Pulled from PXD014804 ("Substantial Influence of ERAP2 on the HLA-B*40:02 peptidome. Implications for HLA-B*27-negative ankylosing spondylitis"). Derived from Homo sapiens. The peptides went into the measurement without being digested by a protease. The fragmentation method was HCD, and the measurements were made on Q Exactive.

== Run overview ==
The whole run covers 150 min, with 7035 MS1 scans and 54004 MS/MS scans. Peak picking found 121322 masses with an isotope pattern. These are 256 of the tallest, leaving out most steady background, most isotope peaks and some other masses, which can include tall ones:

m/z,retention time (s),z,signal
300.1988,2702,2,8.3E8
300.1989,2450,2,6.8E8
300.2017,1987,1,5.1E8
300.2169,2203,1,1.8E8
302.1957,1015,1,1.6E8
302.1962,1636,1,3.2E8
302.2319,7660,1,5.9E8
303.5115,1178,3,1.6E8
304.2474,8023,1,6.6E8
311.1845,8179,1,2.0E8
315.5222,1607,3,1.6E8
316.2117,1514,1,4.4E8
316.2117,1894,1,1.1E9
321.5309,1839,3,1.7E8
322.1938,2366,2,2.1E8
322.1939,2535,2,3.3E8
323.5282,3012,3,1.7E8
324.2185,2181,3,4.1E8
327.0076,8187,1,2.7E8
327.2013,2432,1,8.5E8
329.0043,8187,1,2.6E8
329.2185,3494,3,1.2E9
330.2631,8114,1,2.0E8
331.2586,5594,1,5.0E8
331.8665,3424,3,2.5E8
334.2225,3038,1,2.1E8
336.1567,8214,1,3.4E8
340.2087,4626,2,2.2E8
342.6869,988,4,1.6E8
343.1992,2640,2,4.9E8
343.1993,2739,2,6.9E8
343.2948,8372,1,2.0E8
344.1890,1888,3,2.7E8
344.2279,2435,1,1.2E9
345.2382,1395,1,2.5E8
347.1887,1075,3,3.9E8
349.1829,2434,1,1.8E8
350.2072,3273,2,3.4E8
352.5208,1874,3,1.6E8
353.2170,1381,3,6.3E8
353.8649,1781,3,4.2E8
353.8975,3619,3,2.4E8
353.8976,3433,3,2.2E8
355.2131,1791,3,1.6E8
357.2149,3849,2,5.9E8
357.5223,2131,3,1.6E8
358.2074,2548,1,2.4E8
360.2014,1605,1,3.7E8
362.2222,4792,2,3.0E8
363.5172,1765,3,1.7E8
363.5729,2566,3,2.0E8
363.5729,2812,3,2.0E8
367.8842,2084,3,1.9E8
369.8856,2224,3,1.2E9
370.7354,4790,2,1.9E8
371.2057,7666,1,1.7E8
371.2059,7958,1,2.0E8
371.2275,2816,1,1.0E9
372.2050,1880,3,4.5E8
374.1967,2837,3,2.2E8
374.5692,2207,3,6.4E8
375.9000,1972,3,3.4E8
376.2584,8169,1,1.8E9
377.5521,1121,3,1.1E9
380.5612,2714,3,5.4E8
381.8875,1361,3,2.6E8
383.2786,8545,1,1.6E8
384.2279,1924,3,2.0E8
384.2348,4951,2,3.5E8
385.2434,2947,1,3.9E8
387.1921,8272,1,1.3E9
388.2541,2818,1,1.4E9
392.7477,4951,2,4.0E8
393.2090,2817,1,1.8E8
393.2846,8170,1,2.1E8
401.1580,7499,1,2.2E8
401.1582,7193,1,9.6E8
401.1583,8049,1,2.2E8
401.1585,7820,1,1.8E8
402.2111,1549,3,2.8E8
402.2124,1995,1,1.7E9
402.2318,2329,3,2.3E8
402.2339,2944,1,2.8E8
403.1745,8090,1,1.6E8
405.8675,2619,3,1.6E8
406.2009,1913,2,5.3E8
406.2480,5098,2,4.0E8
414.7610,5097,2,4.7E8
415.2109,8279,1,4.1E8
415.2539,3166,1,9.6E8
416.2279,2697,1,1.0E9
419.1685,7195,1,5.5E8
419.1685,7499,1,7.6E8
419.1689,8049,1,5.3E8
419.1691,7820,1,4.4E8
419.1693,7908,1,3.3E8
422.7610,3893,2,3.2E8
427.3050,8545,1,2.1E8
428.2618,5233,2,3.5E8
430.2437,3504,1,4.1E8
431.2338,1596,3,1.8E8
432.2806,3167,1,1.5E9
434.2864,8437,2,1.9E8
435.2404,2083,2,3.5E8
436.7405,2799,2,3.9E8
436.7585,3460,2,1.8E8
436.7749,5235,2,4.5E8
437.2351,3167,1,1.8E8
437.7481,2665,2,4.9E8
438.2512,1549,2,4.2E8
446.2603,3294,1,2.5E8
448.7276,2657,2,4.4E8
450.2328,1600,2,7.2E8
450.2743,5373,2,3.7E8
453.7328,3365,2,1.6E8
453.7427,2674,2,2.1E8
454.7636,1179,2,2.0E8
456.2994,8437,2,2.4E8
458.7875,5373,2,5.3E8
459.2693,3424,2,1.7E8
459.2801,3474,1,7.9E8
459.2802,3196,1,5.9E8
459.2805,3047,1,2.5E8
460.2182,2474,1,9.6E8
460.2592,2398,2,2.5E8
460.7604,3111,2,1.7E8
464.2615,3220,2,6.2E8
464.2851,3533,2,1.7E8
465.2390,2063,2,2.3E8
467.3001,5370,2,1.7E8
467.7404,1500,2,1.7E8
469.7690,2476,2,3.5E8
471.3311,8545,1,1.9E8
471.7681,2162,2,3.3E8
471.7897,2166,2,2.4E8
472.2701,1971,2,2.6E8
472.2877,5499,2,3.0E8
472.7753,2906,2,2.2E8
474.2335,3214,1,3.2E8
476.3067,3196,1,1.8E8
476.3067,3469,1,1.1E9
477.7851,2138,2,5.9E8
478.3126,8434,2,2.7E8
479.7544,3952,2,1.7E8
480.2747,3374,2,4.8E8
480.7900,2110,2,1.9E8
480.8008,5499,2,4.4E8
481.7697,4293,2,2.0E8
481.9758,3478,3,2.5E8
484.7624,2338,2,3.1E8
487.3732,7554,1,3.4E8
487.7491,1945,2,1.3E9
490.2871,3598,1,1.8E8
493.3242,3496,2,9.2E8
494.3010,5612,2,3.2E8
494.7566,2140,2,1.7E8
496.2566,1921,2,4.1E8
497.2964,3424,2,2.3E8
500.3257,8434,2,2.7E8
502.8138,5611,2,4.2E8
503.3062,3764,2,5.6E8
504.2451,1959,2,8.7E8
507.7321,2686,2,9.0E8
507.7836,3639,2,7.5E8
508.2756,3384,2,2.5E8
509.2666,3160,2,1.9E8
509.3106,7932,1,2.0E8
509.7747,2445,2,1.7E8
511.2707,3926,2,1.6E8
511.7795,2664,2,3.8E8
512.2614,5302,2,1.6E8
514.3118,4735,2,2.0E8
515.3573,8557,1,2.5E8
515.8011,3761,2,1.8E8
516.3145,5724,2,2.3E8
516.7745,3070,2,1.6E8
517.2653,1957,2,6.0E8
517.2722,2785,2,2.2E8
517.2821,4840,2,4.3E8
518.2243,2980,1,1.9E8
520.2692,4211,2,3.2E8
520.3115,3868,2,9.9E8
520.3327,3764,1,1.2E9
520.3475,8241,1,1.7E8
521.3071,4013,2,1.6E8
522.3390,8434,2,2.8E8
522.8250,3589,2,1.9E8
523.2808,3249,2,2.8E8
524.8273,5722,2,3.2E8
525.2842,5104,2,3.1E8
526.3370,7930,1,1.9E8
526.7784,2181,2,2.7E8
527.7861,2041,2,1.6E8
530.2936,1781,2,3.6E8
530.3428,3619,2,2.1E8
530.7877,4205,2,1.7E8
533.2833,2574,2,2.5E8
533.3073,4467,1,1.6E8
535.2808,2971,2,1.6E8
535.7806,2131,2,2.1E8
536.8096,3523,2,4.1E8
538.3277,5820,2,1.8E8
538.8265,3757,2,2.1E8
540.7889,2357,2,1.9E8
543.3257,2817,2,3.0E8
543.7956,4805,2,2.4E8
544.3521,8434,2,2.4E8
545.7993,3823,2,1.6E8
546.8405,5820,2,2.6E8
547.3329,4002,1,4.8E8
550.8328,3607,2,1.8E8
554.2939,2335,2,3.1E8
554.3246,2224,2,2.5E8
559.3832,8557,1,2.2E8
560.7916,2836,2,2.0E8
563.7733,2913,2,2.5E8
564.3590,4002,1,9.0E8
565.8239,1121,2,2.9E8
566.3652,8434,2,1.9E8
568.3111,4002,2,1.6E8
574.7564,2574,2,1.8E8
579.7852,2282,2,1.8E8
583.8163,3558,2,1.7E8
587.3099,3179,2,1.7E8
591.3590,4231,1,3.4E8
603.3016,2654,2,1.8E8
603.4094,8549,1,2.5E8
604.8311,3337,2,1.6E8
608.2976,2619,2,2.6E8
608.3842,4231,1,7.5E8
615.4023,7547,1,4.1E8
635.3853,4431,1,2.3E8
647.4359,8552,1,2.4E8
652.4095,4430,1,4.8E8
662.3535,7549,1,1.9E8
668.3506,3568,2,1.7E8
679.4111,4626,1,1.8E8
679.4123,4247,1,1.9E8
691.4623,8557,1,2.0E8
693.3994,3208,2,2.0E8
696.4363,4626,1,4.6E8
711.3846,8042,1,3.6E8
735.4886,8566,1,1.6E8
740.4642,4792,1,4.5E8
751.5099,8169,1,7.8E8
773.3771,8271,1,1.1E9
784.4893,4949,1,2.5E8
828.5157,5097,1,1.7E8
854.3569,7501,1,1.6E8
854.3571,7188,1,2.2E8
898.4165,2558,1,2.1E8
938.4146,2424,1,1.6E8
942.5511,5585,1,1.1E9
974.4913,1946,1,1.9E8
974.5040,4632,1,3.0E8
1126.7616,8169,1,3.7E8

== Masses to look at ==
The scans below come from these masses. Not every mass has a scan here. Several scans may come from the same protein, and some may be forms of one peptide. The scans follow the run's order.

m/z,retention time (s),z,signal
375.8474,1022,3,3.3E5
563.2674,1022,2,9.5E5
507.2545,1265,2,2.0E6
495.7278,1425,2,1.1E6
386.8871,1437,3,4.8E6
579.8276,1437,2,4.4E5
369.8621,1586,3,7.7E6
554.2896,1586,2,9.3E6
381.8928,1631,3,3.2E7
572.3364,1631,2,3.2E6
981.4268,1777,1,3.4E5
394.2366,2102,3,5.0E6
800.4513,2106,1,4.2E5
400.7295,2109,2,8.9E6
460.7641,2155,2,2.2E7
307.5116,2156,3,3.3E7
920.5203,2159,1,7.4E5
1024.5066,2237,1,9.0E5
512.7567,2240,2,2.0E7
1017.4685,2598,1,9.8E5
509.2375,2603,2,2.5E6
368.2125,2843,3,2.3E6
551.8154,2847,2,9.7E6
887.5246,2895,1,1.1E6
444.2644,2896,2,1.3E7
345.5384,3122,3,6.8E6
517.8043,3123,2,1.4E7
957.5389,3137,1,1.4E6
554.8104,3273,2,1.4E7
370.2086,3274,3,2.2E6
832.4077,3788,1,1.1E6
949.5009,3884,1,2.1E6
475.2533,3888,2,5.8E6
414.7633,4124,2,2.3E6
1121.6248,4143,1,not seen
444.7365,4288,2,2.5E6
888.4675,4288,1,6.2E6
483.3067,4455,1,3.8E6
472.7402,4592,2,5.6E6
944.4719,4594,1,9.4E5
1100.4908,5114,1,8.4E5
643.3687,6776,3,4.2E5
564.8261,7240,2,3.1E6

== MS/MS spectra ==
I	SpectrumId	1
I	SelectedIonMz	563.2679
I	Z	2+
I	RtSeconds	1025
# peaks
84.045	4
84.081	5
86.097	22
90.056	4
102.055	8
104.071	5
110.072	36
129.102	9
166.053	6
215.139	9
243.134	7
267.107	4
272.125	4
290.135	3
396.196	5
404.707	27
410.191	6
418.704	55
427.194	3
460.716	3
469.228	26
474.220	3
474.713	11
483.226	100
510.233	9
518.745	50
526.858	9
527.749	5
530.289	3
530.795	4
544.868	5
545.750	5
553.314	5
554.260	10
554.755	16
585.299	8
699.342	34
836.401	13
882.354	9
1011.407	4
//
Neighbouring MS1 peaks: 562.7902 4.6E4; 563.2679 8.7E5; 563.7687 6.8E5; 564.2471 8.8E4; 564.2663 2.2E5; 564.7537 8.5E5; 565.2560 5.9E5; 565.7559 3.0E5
Annotated peaks:
90.06 y1+ +A
290.14 y3+ +EA
427.19 y4+ +H
585.30 b5+
699.34 b6+ +N
836.40 b7+ +H
418.70 b7++
483.23 b8++ +E
518.75 b9++ +A
272.13 y3-H2O+
410.19 b7-NH3++
474.22 b8-H2O++
474.71 b8-NH3++
510.23 b9-NH3++
554.26 precursor-H2O++
554.76 precursor-NH3++
215.14 EI-CO internal
243.13 EI internal
267.11 HE internal
84.05 E-H2O immonium
86.10 L/I immonium
102.06 E immonium
110.07 H immonium
Likeliest peptide: REIGENHEAA
ID confidence: confident
Source protein: Spatacsin (SPG11, Q96JI7)

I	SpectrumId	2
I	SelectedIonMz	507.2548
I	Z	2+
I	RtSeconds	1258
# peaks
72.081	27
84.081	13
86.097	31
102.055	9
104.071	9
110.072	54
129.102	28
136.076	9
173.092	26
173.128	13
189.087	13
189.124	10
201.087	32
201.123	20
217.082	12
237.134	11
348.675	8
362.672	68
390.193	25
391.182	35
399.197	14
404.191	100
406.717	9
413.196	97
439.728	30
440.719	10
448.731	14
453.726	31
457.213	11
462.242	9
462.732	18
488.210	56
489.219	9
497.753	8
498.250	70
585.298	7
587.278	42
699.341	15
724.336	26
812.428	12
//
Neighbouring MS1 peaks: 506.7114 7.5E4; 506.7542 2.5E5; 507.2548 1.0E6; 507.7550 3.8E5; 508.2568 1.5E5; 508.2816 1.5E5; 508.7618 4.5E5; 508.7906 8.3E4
Annotated peaks:
189.12 y2+ +VA
488.21 b4+
587.28 b5+ +V
724.34 b6+ +H
362.67 b6++
413.20 b7++ +T
462.73 b8++ +V
404.19 b7-H2O++
453.73 b8-H2O++
498.25 precursor-H2O++
173.13 TV-CO internal
189.09 DT-CO internal
201.12 TV internal
217.08 DT internal
237.13 VH internal
72.08 V immonium
110.07 H immonium
Likeliest peptide: RDTDVHTVA
ID confidence: confident
Source protein: Rho GTPase-activating protein 25 (ARHGAP25, P42331)

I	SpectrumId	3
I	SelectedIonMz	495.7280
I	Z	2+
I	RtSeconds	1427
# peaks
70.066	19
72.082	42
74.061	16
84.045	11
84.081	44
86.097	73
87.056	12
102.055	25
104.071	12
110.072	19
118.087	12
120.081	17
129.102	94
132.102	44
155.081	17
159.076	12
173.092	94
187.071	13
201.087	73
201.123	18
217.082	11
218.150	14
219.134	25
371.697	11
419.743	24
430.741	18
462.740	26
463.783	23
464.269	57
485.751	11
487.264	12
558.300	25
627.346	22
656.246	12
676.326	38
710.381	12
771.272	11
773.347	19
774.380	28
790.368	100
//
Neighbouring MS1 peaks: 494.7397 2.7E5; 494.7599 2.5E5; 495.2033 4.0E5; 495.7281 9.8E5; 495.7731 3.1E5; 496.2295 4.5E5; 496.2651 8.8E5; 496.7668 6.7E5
Annotated peaks:
132.10 y1+ +L
676.33 y6+
790.37 y7+ +N
201.09 b2+ +AE
773.35 y7-NH3+
173.09 a2+
84.05 E-H2O immonium
86.10 L/I immonium
87.06 N immonium
102.06 E immonium
Likeliest peptide: AENGERSDL
ID confidence: probable
Source protein: Zinc finger CCCH domain-containing protein 15 (ZC3H15, Q8WU90)

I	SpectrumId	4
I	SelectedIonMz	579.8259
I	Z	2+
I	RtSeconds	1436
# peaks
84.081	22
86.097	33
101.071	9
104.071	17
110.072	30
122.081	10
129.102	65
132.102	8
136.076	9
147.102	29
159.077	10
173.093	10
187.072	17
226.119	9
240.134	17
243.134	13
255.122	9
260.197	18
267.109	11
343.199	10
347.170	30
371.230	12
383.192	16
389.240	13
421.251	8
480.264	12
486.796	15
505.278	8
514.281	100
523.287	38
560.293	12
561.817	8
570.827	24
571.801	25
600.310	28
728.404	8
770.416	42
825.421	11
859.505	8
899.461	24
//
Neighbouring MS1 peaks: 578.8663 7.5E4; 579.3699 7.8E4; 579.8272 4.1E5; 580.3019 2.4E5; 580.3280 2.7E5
Annotated peaks:
132.10 y1+ +L
260.20 y2+ +K
389.24 y3+ +E
859.51 y7+
486.80 y8++ +I
187.07 b2+ +GE
770.42 b7+
899.46 b8+ +E
514.28 b9++ +K
371.23 y3-H2O+
421.25 y7-H2O++
505.28 b9-H2O++
159.08 a2+
570.83 precursor-H2O++
243.13 EI internal
84.08 K-NH3 immonium
86.10 L/I immonium
Likeliest peptide: GEIARKDEKL
ID confidence: confident
Source protein: NADH dehydrogenase [ubiquinone] 1 alpha subcomplex assembly factor 4 (NDUFAF4, Q9P032)

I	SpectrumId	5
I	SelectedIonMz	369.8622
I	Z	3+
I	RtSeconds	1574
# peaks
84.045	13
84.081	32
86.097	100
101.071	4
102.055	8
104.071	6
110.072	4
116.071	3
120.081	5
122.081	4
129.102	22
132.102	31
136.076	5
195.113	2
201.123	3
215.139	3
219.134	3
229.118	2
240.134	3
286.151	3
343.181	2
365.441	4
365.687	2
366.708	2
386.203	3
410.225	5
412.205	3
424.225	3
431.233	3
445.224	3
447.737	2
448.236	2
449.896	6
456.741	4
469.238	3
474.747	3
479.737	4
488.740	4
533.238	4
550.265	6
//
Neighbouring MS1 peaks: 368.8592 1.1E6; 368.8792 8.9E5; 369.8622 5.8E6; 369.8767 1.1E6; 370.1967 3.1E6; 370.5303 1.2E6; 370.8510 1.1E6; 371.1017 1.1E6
Annotated peaks:
132.10 y1+ +L
219.13 y2+ +S
386.20 b3+ +KEQ
533.24 b4+ +M[Oxidation]
445.22 b7++ +KVE
488.74 b8++ +S
201.12 y2-H2O+
240.13 b2-H2O+
469.24 b4-CH4SO+
479.74 b8-H2O++
229.12 VE internal
84.05 E-H2O immonium
84.08 K-NH3 immonium
86.10 L/I immonium
101.07 Q immonium
102.06 E immonium
Likeliest peptide: KEQM[Oxidation]KVESL
ID confidence: confident
Source protein: Transforming acidic coiled-coil-containing protein 1 (TACC1, O75410)

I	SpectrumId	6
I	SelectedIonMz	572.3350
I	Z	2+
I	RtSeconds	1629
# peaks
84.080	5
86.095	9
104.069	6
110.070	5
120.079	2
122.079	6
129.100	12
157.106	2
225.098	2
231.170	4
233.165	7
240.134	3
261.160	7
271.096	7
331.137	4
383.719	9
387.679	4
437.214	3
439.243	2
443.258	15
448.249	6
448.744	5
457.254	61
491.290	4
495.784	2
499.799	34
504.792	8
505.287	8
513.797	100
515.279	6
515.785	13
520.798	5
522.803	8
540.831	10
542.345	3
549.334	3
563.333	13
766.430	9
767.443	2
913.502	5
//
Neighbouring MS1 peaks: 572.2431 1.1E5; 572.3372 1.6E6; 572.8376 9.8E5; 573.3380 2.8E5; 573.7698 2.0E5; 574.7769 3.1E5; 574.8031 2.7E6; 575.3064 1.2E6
Annotated peaks:
231.17 y2+ +IV
542.35 b4+
766.43 b6+ +SH
383.72 b6++
913.50 b7+ +F
457.25 b7++
513.80 b8++ +I
448.25 b7-H2O++
448.74 b7-NH3++
504.79 b8-H2O++
505.29 b8-NH3++
563.33 precursor-H2O++
225.10 SH internal
233.17 FI-CO internal
261.16 FI internal
84.08 K-NH3 immonium
86.10 L/I immonium
110.07 H immonium
120.08 F immonium
Likeliest peptide: REKKSHFIV
ID confidence: confident
Source protein: Aurora kinase B (AURKB, Q96GD4)

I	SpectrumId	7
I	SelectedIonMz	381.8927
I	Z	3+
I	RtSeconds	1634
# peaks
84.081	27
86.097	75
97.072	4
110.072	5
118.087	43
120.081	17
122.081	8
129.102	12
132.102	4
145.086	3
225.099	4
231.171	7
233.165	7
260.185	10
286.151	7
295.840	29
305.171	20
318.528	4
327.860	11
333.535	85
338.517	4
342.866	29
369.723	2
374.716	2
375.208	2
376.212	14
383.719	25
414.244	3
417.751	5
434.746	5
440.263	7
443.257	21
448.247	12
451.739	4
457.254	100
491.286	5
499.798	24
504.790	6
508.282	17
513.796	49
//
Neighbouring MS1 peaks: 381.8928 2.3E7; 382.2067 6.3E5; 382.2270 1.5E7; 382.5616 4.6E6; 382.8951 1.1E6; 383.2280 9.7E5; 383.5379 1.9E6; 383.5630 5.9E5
Same neutral mass as scan 6, at another charge and at about the same time. Shared peaks include scan 6's b6++, b7++, b8++ and y2+.
Annotated peaks:
118.09 y1+ +V
231.17 y2+ +I
286.15 b2+ +RE
414.24 b3+ +K
383.72 b6++ +KSH
457.25 b7++ +F
513.80 b8++ +I
374.72 b6-H2O++
375.21 b6-NH3++
448.25 b7-H2O++
504.79 b8-H2O++
225.10 SH internal
84.08 K-NH3 immonium
86.10 L/I immonium
110.07 H immonium
120.08 F immonium
Likeliest peptide: REKKSHFIV
ID confidence: confident
Source protein: Aurora kinase B (AURKB, Q96GD4)

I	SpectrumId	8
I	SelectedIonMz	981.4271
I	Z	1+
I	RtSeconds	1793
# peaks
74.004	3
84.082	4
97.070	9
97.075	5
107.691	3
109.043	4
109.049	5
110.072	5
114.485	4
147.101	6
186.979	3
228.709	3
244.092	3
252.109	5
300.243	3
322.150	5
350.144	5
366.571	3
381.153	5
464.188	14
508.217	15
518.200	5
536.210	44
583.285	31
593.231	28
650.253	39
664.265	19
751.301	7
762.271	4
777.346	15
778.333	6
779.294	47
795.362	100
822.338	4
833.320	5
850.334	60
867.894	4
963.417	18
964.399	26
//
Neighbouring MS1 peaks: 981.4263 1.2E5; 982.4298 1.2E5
Annotated peaks:
583.29 y5+
795.36 y7+ +PD
536.21 b5+
650.25 b6+ +N
779.29 b7+ +E
850.33 b8+ +A
777.35 y7-H2O+
778.33 y7-NH3+
518.20 b5-H2O+
762.27 b7-NH3+
508.22 a5+
751.30 a7+
822.34 a8+
963.42 precursor-H2O+
964.40 precursor-NH3+
244.09 NE internal
252.11 HN internal
350.14 PDH internal
381.15 HNE internal
464.19 PDHN internal
593.23 PDHNE internal
664.27 PDHNEA internal
110.07 H immonium
Likeliest peptide: GEPDHNEAL
ID confidence: confident
Source protein: DNA topoisomerase 3-beta-1 (TOP3B, O95985)

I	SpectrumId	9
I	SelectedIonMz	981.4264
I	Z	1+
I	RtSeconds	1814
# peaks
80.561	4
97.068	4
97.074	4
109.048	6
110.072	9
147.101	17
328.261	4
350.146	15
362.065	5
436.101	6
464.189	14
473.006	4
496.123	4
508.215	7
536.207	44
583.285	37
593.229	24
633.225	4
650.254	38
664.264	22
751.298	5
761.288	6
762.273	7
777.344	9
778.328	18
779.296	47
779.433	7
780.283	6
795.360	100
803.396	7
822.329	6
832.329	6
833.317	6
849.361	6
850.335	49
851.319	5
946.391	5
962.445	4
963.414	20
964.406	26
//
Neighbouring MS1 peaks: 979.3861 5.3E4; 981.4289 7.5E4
Same precursor as scan 8 and at about the same time. Shared peaks include scan 8's b5+, b6+, b7+, b8+, y5+ and y7+.
Annotated peaks:
583.29 y5+
795.36 y7+ +PD
536.21 b5+
650.25 b6+ +N
779.30 b7+ +E
850.34 b8+ +A
633.23 b6-NH3+
761.29 b7-H2O+
762.27 b7-NH3+
832.33 b8-H2O+
508.22 a5+
751.30 a7+
963.41 precursor-H2O+
964.41 precursor-NH3+
350.15 PDH internal
464.19 PDHN internal
593.23 PDHNE internal
664.26 PDHNEA internal
110.07 H immonium
Likeliest peptide: GEPDHNEAL
ID confidence: confident
Source protein: DNA topoisomerase 3-beta-1 (TOP3B, O95985)

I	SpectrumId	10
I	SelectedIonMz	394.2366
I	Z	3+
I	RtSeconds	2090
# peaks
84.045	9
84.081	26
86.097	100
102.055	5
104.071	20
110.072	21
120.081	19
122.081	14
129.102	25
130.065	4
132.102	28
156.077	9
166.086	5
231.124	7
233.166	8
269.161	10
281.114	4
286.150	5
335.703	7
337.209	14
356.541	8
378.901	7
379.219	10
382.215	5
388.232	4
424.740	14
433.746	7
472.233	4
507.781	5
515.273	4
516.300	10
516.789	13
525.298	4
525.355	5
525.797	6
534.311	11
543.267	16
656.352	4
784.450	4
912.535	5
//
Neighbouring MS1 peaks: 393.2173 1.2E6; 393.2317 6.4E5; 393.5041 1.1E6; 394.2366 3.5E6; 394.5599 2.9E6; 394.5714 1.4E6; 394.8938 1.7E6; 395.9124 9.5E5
Annotated peaks:
132.10 y1+ +L
269.16 y2+ +H
525.36 y4+ +KK
286.15 b2+ +RE
472.23 b3+ +W
543.27 b4+ +A
656.35 b5+ +I
784.45 b6+ +K
912.54 b7+ +K
525.30 b8++ +H
516.30 b8-H2O++
516.79 b8-NH3++
515.27 a4+
388.23 precursor-H2O+++
84.05 E-H2O immonium
84.08 K-NH3 immonium
86.10 L/I immonium
102.06 E immonium
110.07 H immonium
Likeliest peptide: REWAIKKHL
ID confidence: confident
Source protein: Large ribosomal subunit protein uL18m (MRPL18, Q9H0U6)

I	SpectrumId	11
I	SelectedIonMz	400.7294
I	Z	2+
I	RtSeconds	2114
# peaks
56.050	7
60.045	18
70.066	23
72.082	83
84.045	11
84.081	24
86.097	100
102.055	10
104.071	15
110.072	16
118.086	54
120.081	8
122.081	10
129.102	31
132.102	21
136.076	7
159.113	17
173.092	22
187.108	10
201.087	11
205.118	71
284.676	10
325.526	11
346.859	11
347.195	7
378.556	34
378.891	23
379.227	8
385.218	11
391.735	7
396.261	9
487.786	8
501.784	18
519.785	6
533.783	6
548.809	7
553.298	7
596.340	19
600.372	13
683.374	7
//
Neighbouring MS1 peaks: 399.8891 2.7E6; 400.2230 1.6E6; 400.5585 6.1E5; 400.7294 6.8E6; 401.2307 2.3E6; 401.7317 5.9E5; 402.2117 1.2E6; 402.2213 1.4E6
Annotated peaks:
118.09 y1+ +V
205.12 y2+ +S
600.37 y6+
201.09 b2+ +AE
596.34 b6+
683.37 b7+ +S
187.11 y2-H2O+
173.09 a2+
396.26 KAPV internal
60.05 S immonium
70.07 P immonium
72.08 V immonium
84.05 E-H2O immonium
84.08 K-NH3 immonium
102.06 E immonium
Likeliest peptide: AEKAPVSV
ID confidence: probable
Source protein: Transforming acidic coiled-coil-containing protein 1 (TACC1, O75410)

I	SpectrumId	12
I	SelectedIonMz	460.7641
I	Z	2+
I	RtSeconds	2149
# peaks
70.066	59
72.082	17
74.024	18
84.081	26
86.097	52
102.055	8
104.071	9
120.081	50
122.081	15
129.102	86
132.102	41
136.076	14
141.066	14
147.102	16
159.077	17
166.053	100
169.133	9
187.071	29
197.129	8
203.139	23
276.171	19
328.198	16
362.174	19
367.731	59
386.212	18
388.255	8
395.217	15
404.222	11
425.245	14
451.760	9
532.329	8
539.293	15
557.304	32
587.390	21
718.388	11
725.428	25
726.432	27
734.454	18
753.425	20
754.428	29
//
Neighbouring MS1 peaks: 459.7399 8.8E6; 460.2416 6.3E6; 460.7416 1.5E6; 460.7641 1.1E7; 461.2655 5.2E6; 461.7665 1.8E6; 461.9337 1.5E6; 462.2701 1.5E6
Annotated peaks:
132.10 y1+ +L
203.14 y2+ +A
388.26 y4+ +GK
587.39 y6+ +KA
734.45 y7+ +F
367.73 y7++
425.25 y8++ +D
187.07 b2+ +AD
718.39 b7+
395.22 b8++ +A
386.21 b8-H2O++
159.08 a2+
451.76 precursor-H2O++
328.20 AGKA internal
84.08 K-NH3 immonium
86.10 L/I immonium
120.08 F immonium
Likeliest peptide: ADFKAGKAL
ID confidence: confident
Source protein: Zinc finger CCCH domain-containing protein 15 (ZC3H15, Q8WU90)

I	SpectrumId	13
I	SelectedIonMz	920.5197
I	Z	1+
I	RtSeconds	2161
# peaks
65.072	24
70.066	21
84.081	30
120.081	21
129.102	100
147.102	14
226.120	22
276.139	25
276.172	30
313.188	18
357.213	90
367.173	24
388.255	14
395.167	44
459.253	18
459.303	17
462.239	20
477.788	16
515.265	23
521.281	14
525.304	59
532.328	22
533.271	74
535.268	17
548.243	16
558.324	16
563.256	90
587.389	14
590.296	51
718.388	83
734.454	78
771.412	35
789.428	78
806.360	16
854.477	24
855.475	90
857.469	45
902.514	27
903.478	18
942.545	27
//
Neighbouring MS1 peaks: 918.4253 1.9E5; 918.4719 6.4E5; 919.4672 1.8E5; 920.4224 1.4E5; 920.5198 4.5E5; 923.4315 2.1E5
The same neutral mass as scan 12, at another charge and at about the same time. The peaks in common include that scan's b7+, y4+, y6+ and y7+.
Annotated peaks:
388.26 y4+
587.39 y6+ +KA
734.45 y7+ +F
462.24 b4+
533.27 b5+ +A
590.30 b6+ +G
718.39 b7+ +K
789.43 b8+ +A
515.27 b5-H2O+
771.41 b8-H2O+
902.51 precursor-H2O+
84.08 K-NH3 immonium
120.08 F immonium
Likeliest peptide: ADFKAGKAL
ID confidence: confident
Source protein: Zinc finger CCCH domain-containing protein 15 (ZC3H15, Q8WU90)

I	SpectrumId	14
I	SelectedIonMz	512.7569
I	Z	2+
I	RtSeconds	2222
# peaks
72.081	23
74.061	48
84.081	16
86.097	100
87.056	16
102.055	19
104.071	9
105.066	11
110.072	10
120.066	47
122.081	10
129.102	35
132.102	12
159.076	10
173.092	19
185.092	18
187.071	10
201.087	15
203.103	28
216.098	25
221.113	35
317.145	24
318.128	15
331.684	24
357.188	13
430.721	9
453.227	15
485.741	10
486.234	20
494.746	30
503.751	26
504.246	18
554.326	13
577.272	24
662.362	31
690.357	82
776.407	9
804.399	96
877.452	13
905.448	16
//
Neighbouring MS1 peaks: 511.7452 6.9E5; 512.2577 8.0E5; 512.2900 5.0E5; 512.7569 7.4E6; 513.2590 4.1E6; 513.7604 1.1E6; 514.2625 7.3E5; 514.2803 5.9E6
Annotated peaks:
120.07 y1+ +T
221.11 y2+ +T
201.09 b2+ +AE
357.19 b3+ +R
577.27 b5+ +YG
690.36 b6+ +I
804.40 b7+ +N
905.45 b8+ +T
453.23 b8++
102.06 y1-H2O+
203.10 y2-H2O+
317.15 y3-H2O+
318.13 y3-NH3+
173.09 a2+
662.36 a6+
776.41 a7+
877.45 a8+
503.75 precursor-H2O++
504.25 precursor-NH3++
216.10 NT internal
74.06 T immonium
86.10 L/I immonium
87.06 N immonium
Likeliest peptide: AERYGINTT
ID confidence: confident
Source protein: Transgelin-2 (TAGLN2, P37802)

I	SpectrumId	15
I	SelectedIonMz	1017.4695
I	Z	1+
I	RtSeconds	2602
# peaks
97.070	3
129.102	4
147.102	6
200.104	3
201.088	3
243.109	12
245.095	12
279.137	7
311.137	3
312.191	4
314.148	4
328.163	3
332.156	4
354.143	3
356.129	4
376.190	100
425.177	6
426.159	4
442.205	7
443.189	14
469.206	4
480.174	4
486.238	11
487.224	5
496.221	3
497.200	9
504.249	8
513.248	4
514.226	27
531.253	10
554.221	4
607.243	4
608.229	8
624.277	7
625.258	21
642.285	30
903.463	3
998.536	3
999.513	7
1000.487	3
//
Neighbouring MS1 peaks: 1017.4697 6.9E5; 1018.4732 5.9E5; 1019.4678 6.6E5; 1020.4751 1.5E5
Annotated peaks:
279.14 y2+ +M[Oxidation]L
376.19 y3+ +P
504.25 y4+ +Q
201.09 b2+ +AE
443.19 b4+ +NQ
514.23 b5+ +A
642.29 b6+ +Q
312.19 y3-CH4SO+
486.24 y4-H2O+
487.22 y4-NH3+
425.18 b4-H2O+
426.16 b4-NH3+
497.20 b5-NH3+
624.28 b6-H2O+
625.26 b6-NH3+
200.10 QA internal
243.11 NQ internal
245.10 PM[Oxidation] internal
314.15 NQA internal
328.16 QAQ internal
442.21 NQAQ internal
Likeliest peptide: AENQAQPM[Oxidation]L
ID confidence: confident
Source protein: Protein scribble homolog (SCRIB, Q14160)

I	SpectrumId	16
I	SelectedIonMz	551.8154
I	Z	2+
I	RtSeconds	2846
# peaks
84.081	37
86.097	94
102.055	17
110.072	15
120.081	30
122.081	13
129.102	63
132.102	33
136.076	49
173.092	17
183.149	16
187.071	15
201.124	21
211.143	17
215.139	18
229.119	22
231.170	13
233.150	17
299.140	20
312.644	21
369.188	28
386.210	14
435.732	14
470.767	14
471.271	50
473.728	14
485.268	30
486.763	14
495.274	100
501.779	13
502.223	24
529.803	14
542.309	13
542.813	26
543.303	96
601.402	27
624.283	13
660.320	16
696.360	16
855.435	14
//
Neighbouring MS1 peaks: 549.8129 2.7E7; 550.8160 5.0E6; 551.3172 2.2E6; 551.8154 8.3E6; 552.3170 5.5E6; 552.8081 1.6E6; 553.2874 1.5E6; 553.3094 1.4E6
Annotated peaks:
132.10 y1+ +L
231.17 y2+ +V
601.40 y5+ +LRT
502.22 b4+
386.21 b6++ +LR
855.44 b7-NH3+
542.81 precursor-H2O++
543.30 precursor-NH3++
86.10 L/I immonium
102.06 E immonium
Likeliest peptide: RESELRTVL
ID confidence: probable
Source protein: Protein MMS22-like (MMS22L, Q6ZRQ5)

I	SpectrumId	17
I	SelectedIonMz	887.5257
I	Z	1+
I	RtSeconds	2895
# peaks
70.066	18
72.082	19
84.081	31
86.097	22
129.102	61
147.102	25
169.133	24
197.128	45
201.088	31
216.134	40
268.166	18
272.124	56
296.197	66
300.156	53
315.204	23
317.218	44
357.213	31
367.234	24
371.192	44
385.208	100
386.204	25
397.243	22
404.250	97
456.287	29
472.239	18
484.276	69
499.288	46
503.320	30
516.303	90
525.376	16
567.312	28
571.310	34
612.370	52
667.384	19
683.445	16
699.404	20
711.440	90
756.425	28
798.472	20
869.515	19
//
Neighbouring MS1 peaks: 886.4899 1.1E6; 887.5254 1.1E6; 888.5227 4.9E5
Annotated peaks:
317.22 y3+ +KGL
404.25 y4+ +S
503.32 y5+ +V
201.09 b2+ +AE
272.12 b3+ +A
385.21 b4+ +L
484.28 b5+ +V
571.31 b6+ +S
699.40 b7+ +K
756.43 b8+ +G
798.47 y8-H2O+
357.21 a4+
869.52 precursor-H2O+
315.20 VSK internal
72.08 V immonium
84.08 K-NH3 immonium
86.10 L/I immonium
Likeliest peptide: AEALVSKGL
ID confidence: probable
Source protein: Staphylococcal nuclease domain-containing protein 1 (SND1, Q7KZF4)

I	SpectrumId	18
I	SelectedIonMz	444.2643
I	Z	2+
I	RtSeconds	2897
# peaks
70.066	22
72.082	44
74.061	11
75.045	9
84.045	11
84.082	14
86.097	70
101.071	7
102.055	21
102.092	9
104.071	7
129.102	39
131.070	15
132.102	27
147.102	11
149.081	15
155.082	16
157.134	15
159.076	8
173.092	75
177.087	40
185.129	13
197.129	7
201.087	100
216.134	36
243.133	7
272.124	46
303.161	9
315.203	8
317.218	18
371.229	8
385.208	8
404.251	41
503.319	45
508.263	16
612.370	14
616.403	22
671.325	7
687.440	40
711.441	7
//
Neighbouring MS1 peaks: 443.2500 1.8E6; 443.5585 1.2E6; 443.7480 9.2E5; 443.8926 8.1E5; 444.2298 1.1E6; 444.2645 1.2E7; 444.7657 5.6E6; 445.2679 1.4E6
Same neutral mass as scan 17, in a different charge state and at about the same time. Shared peaks include scan 17's b2+, b3+, b4+, y3+, y4+ and y5+.
Annotated peaks:
132.10 y1+ +L
317.22 y3+ +KG
404.25 y4+ +S
503.32 y5+ +V
616.40 y6+ +L
687.44 y7+ +A
201.09 b2+ +AE
272.12 b3+ +A
385.21 b4+ +L
173.09 a2+
157.13 AL-CO internal
185.13 AL internal
216.13 SK internal
315.20 VSK internal
371.23 ALVS internal
72.08 V immonium
84.05 E-H2O immonium
84.08 K-NH3 immonium
86.10 L/I immonium
102.06 E immonium
Likeliest peptide: AEALVSKGL
ID confidence: confident
Source protein: Staphylococcal nuclease domain-containing protein 1 (SND1, Q7KZF4)

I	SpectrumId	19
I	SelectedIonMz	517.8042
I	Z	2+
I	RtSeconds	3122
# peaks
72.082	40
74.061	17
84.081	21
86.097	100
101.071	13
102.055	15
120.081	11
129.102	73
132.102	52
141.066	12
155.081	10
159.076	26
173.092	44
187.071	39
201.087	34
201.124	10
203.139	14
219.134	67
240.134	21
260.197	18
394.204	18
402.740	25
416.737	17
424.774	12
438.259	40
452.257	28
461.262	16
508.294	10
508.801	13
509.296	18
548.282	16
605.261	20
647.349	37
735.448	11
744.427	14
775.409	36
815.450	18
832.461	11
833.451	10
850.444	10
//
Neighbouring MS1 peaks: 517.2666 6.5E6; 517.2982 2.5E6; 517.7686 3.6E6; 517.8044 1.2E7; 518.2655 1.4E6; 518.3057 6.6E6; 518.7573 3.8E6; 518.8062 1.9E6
Annotated peaks:
132.10 y1+ +L
203.14 y2+ +A
735.45 y7+
424.77 y8++ +L
187.07 b2+ +GE
832.46 b8+
416.74 b8++
452.26 b9++ +A
548.28 b5-NH3+
159.08 a2+
508.80 precursor-H2O++
509.30 precursor-NH3++
84.08 K-NH3 immonium
86.10 L/I immonium
102.06 E immonium
Likeliest peptide: GELKHGPLAL
ID confidence: probable
Source protein: Glutamine--fructose-6-phosphate aminotransferase [isomerizing] 1 (GFPT1, Q06210) (or a close relative)

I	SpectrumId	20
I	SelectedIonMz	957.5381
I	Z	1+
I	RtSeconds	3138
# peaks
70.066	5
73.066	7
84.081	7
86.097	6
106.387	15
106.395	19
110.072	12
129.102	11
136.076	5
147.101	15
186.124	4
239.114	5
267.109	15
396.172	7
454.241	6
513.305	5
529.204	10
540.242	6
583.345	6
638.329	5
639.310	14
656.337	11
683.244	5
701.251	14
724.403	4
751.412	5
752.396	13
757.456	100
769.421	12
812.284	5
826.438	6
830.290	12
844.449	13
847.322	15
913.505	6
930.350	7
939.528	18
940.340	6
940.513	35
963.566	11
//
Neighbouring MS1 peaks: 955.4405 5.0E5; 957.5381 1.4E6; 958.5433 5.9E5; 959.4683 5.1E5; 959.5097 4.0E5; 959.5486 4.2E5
Annotated peaks:
656.34 b6+
769.42 b7+ +I
826.44 b8+ +G
540.24 b5-NH3+
638.33 b6-H2O+
639.31 b6-NH3+
751.41 b7-H2O+
752.40 b7-NH3+
939.53 precursor-H2O+
940.51 precursor-NH3+
84.08 K-NH3 immonium
86.10 L/I immonium
Likeliest peptide: KEQGNVIGI
ID confidence: possible
Other candidates: QEGKNVIGL (unlikely); EQLERIGL (unlikely)

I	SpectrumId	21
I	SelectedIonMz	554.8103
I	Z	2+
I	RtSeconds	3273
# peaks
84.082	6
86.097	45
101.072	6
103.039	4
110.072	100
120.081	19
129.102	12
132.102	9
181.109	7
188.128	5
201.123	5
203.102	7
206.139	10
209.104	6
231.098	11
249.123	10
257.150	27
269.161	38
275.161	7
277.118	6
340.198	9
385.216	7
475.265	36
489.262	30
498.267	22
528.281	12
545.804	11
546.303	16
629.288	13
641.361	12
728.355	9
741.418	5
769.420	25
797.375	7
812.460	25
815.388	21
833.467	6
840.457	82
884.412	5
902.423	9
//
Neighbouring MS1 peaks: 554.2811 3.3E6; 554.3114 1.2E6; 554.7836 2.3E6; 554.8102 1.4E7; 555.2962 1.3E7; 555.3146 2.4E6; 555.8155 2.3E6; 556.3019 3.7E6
Annotated peaks:
132.10 y1+ +L
269.16 y2+ +H
340.20 y3+ +A
528.28 b4+
641.36 b5+ +I
769.42 b6+ +Q
385.22 b6++
840.46 b7+ +A
489.26 b8++ +H
812.46 a7+
545.80 precursor-H2O++
181.11 AH-CO internal
209.10 AH internal
86.10 L/I immonium
101.07 Q immonium
110.07 H immonium
Likeliest peptide: REIEIQAHL
ID confidence: confident
Source protein: Aurora kinase B (AURKB, Q96GD4) (or a close relative)

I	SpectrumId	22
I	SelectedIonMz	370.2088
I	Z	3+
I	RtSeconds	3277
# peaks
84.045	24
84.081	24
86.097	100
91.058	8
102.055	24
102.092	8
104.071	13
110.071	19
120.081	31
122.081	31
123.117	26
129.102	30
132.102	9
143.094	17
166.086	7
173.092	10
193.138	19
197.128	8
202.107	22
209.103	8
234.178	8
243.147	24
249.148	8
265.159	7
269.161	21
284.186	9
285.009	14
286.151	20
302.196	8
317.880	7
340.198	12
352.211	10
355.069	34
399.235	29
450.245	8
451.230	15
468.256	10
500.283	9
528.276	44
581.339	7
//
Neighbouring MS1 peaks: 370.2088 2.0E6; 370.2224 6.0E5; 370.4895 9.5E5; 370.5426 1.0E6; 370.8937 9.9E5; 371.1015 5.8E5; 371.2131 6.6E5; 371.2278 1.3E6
The same neutral mass as scan 21, at another charge and at about the same time. Recurring here: that scan's b4+, y1+, y2+ and y3+.
Annotated peaks:
132.10 y1+ +L
269.16 y2+ +H
340.20 y3+ +A
468.26 y4+ +Q
581.34 y5+ +I
286.15 b2+ +RE
399.24 b3+ +I
528.28 b4+ +E
450.25 y4-H2O+
451.23 y4-NH3+
500.28 a4+
84.05 E-H2O immonium
86.10 L/I immonium
102.06 E immonium
110.07 H immonium
Likeliest peptide: REIEIQAHL
ID confidence: confident
Source protein: Aurora kinase B (AURKB, Q96GD4) (or a close relative)

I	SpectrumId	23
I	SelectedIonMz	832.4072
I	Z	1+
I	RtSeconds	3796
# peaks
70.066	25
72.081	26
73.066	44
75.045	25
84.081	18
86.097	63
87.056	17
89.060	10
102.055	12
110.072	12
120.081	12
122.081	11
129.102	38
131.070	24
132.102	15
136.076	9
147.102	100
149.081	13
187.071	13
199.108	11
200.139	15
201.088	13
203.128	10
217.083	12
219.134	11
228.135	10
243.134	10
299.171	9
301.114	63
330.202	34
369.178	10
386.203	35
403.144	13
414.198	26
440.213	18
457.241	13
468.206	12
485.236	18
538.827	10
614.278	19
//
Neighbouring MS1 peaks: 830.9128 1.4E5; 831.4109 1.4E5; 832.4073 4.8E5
Annotated peaks:
132.10 y1+ +L
219.13 y2+ +S
187.07 b2+ +GE
301.11 b3+ +N
414.20 b4+ +I
485.24 b5+ +A
614.28 b6+ +E
468.21 b5-NH3+
386.20 a4+
457.24 a5+
299.17 NIA internal
86.10 L/I immonium
87.06 N immonium
102.06 E immonium
Likeliest peptide: GENIAESL
ID confidence: confident
Source protein: Staphylococcal nuclease domain-containing protein 1 (SND1, Q7KZF4)

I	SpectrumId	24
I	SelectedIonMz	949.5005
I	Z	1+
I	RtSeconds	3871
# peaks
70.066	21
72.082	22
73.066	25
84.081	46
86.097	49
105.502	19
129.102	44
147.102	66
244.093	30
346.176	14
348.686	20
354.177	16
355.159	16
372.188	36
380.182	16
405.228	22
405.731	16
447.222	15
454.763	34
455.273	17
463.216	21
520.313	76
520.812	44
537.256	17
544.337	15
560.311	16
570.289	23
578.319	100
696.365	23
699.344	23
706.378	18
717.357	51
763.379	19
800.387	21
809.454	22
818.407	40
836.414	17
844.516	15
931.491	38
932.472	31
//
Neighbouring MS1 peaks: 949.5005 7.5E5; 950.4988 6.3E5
Annotated peaks:
578.32 y5+
706.38 y6+ +Q
372.19 b3+ +KDQ
570.29 b5+ +PT
717.36 b6+ +F
818.41 b7+ +T
560.31 y5-H2O+
699.34 b6-H2O+
800.39 b7-H2O+
931.49 precursor-H2O+
932.47 precursor-NH3+
346.18 PTF internal
447.22 PTFT internal
70.07 P immonium
84.08 K-NH3 immonium
86.10 L/I immonium
Likeliest peptide: KDQPTFTL
ID confidence: confident
Source protein: Akirin-1 (AKIRIN1, Q9H9L7)

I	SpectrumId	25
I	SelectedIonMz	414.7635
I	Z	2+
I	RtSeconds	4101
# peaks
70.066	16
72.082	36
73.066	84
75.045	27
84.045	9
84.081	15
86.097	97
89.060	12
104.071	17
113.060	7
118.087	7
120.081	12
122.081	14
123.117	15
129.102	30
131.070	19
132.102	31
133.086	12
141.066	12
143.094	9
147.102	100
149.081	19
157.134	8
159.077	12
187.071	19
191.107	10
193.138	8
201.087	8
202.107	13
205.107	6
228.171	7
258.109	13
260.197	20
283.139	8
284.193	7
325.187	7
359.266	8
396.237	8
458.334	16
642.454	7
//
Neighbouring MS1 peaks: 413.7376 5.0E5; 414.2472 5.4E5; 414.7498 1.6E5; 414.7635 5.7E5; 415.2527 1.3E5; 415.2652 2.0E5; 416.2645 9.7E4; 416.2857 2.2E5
Annotated peaks:
132.10 y1+ +L
260.20 y2+ +K
359.27 y3+ +V
458.33 y4+ +V
642.45 y6+ +AI
187.07 b2+ +AD
258.11 b3+ +A
159.08 a2+
72.08 V immonium
84.08 K-NH3 immonium
86.10 L/I immonium
Likeliest peptide: ADAIVVKL
ID confidence: confident
Source protein: Staphylococcal nuclease domain-containing protein 1 (SND1, Q7KZF4)

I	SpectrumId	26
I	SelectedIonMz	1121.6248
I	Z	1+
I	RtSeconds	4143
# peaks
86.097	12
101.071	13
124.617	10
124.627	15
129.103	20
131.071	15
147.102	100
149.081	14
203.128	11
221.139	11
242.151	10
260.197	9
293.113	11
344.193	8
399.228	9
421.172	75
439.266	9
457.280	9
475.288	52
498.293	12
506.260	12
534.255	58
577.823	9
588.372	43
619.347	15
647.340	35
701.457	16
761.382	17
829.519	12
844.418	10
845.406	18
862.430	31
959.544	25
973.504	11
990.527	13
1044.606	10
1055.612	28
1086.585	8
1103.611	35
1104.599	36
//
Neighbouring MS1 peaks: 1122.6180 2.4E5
Annotated peaks:
260.20 y2+ +KL
475.29 y4+ +NT
588.37 y5+ +L
701.46 y6+ +I
829.52 y7+ +Q
293.11 b2+ +YE
421.17 b3+ +Q
534.26 b4+ +I
647.34 b5+ +L
761.38 b6+ +N
862.43 b7+ +T
990.53 b8+ +K
457.28 y4-H2O+
844.42 b7-H2O+
845.41 b7-NH3+
973.50 b8-NH3+
506.26 a4+
619.35 a5+
1103.61 precursor-H2O+
1104.60 precursor-NH3+
242.15 QI internal
344.19 NTK internal
86.10 L/I immonium
101.07 Q immonium
Likeliest peptide: YEQILNTKL
ID confidence: confident
Source protein: Akirin-1 (AKIRIN1, Q9H9L7)

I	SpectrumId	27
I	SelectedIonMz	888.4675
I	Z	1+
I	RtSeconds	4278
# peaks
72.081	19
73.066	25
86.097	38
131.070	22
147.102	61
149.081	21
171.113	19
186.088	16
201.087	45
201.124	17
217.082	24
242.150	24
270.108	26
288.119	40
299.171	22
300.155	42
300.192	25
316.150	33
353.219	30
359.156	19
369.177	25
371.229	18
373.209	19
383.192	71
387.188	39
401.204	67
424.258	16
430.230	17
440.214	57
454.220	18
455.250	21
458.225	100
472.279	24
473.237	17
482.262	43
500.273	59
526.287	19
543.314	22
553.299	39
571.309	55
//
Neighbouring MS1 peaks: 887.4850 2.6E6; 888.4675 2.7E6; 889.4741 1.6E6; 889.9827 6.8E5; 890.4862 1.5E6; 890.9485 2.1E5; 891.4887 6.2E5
Annotated peaks:
201.09 b2+ +AE
288.12 b3+ +S
401.20 b4+ +L
500.27 b5+ +V
571.31 b6+ +A
171.11 y2-H2O+
300.16 y3-H2O+
383.19 b4-H2O+
482.26 b5-H2O+
553.30 b6-H2O+
373.21 a4+
472.28 a5+
543.31 a6+
300.19 SLV internal
371.23 SLVA internal
72.08 V immonium
86.10 L/I immonium
Likeliest peptide: AESLVAEGL
ID confidence: confident
Source protein: Staphylococcal nuclease domain-containing protein 1 (SND1, Q7KZF4)

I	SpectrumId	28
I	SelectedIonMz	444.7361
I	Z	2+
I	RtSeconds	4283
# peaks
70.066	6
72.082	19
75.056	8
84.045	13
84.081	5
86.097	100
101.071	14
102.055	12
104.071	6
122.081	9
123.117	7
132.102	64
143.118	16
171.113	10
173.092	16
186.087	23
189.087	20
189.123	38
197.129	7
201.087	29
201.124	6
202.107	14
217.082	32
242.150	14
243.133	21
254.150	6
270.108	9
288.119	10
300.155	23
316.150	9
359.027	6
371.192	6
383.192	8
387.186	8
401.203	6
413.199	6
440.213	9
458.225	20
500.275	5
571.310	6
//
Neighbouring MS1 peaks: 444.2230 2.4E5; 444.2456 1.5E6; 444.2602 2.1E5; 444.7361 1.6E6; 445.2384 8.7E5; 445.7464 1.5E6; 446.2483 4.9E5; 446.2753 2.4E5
Same neutral mass as scan 27, in a different charge state and at about the same time. Recurring here: scan 27's b2+, b3+, b4+, b5+ and b6+.
Annotated peaks:
132.10 y1+ +L
189.12 y2+ +G
201.09 b2+ +AE
288.12 b3+ +S
401.20 b4+ +L
500.28 b5+ +V
571.31 b6+ +A
171.11 y2-H2O+
300.16 y3-H2O+
371.19 y4-H2O+
270.11 b3-H2O+
383.19 b4-H2O+
173.09 a2+
189.09 ES-CO internal
201.12 SL internal
217.08 ES internal
72.08 V immonium
84.05 E-H2O immonium
86.10 L/I immonium
102.06 E immonium
Likeliest peptide: AESLVAEGL
ID confidence: confident
Source protein: Staphylococcal nuclease domain-containing protein 1 (SND1, Q7KZF4)

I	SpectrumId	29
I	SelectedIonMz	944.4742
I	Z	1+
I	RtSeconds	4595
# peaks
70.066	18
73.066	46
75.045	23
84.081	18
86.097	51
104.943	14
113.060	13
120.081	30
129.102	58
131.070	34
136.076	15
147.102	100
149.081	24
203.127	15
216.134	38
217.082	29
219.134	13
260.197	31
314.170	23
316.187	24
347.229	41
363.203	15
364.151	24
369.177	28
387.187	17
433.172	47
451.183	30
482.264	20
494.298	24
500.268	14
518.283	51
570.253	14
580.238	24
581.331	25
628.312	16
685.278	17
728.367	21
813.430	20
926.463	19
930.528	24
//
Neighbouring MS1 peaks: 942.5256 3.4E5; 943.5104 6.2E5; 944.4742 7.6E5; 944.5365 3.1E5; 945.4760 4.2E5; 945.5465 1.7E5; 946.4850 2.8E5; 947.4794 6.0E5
Annotated peaks:
260.20 y2+ +KL
347.23 y3+ +S
494.30 y4+ +F
581.33 y5+ +S
217.08 b2+ +SE
364.15 b3+ +F
451.18 b4+ +S
685.28 b6+ +FS
433.17 b4-H2O+
580.24 b5-H2O+
926.46 precursor-H2O+
363.20 FSK internal
84.08 K-NH3 immonium
86.10 L/I immonium
120.08 F immonium
Likeliest peptide: SEFSFSKL
ID confidence: confident
Source protein: Spatacsin (SPG11, Q96JI7)

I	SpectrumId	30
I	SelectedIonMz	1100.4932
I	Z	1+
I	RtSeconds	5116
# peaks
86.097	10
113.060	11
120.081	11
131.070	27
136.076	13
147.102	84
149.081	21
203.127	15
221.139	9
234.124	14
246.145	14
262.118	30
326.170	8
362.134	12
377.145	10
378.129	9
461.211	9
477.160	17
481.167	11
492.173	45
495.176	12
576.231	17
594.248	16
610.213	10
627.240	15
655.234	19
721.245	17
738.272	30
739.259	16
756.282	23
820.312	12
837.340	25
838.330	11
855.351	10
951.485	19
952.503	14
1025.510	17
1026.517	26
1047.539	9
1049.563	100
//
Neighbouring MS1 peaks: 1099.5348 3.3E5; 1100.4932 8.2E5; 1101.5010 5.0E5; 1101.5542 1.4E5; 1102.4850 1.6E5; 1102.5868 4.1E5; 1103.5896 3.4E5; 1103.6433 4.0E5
Annotated peaks:
246.15 y2+ +NL
262.12 b2+ +NF
377.15 b3+ +D
492.17 b4+ +D
655.23 b5+ +Y
756.28 b6+ +T
855.35 b7+ +V
738.27 b6-H2O+
739.26 b6-NH3+
837.34 b7-H2O+
838.33 b7-NH3+
234.12 a2+
627.24 a5+
378.13 FDD internal
86.10 L/I immonium
120.08 F immonium
136.08 Y immonium
Likeliest peptide: NFDDYTVNL
ID confidence: confident
Source protein: Glutamine--fructose-6-phosphate aminotransferase [isomerizing] 1 (GFPT1, Q06210)

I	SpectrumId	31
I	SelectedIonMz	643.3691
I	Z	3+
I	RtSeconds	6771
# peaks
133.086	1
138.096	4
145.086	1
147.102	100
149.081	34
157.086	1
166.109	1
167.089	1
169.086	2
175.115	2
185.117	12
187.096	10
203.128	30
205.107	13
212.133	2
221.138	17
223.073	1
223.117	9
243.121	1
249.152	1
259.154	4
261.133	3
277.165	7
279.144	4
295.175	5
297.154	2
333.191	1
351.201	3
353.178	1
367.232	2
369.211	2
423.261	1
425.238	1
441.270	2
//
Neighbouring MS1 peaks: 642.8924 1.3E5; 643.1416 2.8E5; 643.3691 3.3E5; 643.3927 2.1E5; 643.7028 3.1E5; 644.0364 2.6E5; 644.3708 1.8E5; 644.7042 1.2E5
Annotated peaks: none made
Likeliest peptide: unidentified

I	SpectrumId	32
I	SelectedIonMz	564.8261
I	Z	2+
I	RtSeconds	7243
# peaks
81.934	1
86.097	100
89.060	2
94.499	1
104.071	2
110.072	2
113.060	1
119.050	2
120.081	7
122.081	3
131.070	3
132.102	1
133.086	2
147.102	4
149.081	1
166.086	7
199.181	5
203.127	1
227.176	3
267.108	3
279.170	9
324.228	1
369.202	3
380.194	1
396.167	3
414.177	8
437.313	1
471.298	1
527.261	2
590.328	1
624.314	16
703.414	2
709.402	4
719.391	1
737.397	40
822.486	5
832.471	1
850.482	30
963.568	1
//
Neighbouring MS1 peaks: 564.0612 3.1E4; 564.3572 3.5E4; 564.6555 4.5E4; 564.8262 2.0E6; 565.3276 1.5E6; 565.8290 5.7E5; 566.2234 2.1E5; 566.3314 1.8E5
Annotated peaks:
166.09 y1+ +F
279.17 y2+ +I
267.11 b2+ +HE
414.18 b3+ +F
624.31 b5+ +PL
737.40 b6+ +I
369.20 b6++
850.48 b7+ +L
963.57 b8+ +I
396.17 b3-H2O+
719.39 b6-H2O+
832.47 b7-H2O+
709.40 a6+
822.49 a7+
199.18 LI-CO internal
227.18 LI internal
324.23 PLI internal
437.31 PLIL internal
471.30 FPLI internal
86.10 L/I immonium
110.07 H immonium
120.08 F immonium
Likeliest peptide: HEFPLILIF
ID confidence: confident
Source protein: Origin recognition complex subunit 3 (ORC3, Q9UBD5)

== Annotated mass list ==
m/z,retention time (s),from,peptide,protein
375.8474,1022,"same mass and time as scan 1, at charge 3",REIGENHEAA,SPG11
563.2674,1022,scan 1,REIGENHEAA,SPG11
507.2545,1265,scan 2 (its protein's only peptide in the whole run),RDTDVHTVA,ARHGAP25 (rests on one peptide)
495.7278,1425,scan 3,AENGERSDL,ZC3H15
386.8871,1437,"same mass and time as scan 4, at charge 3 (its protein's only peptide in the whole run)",GEIARKDEKL,NDUFAF4 (rests on one peptide)
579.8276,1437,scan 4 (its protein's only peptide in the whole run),GEIARKDEKL,NDUFAF4 (rests on one peptide)
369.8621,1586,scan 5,KEQM[Oxidation]KVESL,TACC1
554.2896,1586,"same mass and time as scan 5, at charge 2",KEQM[Oxidation]KVESL,TACC1
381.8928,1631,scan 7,REKKSHFIV,AURKB
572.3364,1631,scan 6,REKKSHFIV,AURKB
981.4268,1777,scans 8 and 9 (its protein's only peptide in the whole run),GEPDHNEAL,TOP3B (rests on one peptide)
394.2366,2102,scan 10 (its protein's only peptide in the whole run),REWAIKKHL,MRPL18 (rests on one peptide)
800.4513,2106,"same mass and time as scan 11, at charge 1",AEKAPVSV,TACC1
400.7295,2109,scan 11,AEKAPVSV,TACC1
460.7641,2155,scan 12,ADFKAGKAL,ZC3H15
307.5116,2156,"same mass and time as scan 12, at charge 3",ADFKAGKAL,ZC3H15
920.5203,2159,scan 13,ADFKAGKAL,ZC3H15
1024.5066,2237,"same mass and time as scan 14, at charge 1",AERYGINTT,TAGLN2
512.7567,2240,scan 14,AERYGINTT,TAGLN2
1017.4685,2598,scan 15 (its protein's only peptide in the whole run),AENQAQPM[Oxidation]L,SCRIB (rests on one peptide)
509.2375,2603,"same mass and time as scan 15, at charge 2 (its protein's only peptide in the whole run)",AENQAQPM[Oxidation]L,SCRIB (rests on one peptide)
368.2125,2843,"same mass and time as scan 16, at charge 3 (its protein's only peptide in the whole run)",RESELRTVL,MMS22L (rests on one peptide)
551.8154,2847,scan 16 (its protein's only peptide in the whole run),RESELRTVL,MMS22L (rests on one peptide)
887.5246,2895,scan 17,AEALVSKGL,SND1
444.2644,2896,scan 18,AEALVSKGL,SND1
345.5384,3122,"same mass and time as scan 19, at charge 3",GELKHGPLAL,GFPT1 (or a close relative)
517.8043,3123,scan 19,GELKHGPLAL,GFPT1 (or a close relative)
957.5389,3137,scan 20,KEQGNVIGI (only a guess),-
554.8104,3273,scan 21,REIEIQAHL,AURKB (or a close relative)
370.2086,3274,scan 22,REIEIQAHL,AURKB (or a close relative)
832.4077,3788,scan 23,GENIAESL,SND1
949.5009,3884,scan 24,KDQPTFTL,AKIRIN1
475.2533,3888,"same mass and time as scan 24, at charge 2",KDQPTFTL,AKIRIN1
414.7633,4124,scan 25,ADAIVVKL,SND1
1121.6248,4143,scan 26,YEQILNTKL,AKIRIN1
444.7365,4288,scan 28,AESLVAEGL,SND1
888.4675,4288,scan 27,AESLVAEGL,SND1
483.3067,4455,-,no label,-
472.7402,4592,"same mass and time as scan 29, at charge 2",SEFSFSKL,SPG11
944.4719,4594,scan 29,SEFSFSKL,SPG11
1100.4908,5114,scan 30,NFDDYTVNL,GFPT1
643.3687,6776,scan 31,no label,-
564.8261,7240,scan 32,HEFPLILIF,ORC3

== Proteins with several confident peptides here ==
- Scans 1 and 29: 2 peptides of Spatacsin (SPG11, Q96JI7). These scans cover residues 1839-1846 and 2229-2238 of its 2443 residues.
- Scans 3, 12 and 13: 2 peptides of Zinc finger CCCH domain-containing protein 15 (ZC3H15, Q8WU90). These scans cover residues 279-287 and 375-383 of its 426 residues.
- Scans 5 and 11: 2 peptides of Transforming acidic coiled-coil-containing protein 1 (TACC1, O75410). These scans cover residues 578-585 and 768-776 of its 805 residues.
- Scans 6, 7, 21 and 22: 2 peptides of Aurora kinase B (AURKB, Q96GD4). These scans cover residues 95-103 and 124-132 of its 344 residues. 1 of the peptides could also come from a close relative.
- Scans 17, 18, 23, 25, 27 and 28: 4 peptides of Staphylococcal nuclease domain-containing protein 1 (SND1, Q7KZF4). These scans cover residues 120-132, 353-360 and 451-459 of its 910 residues.
- Scans 19 and 30: 2 peptides of Glutamine--fructose-6-phosphate aminotransferase [isomerizing] 1 (GFPT1, Q06210). These scans cover residues 363-371 and 591-600 of its 699 residues. 1 of the peptides could also come from a close relative.
- Scans 24 and 26: 2 peptides of Akirin-1 (AKIRIN1, Q9H9L7). These scans cover residues 127-134 and 156-164 of its 192 residues.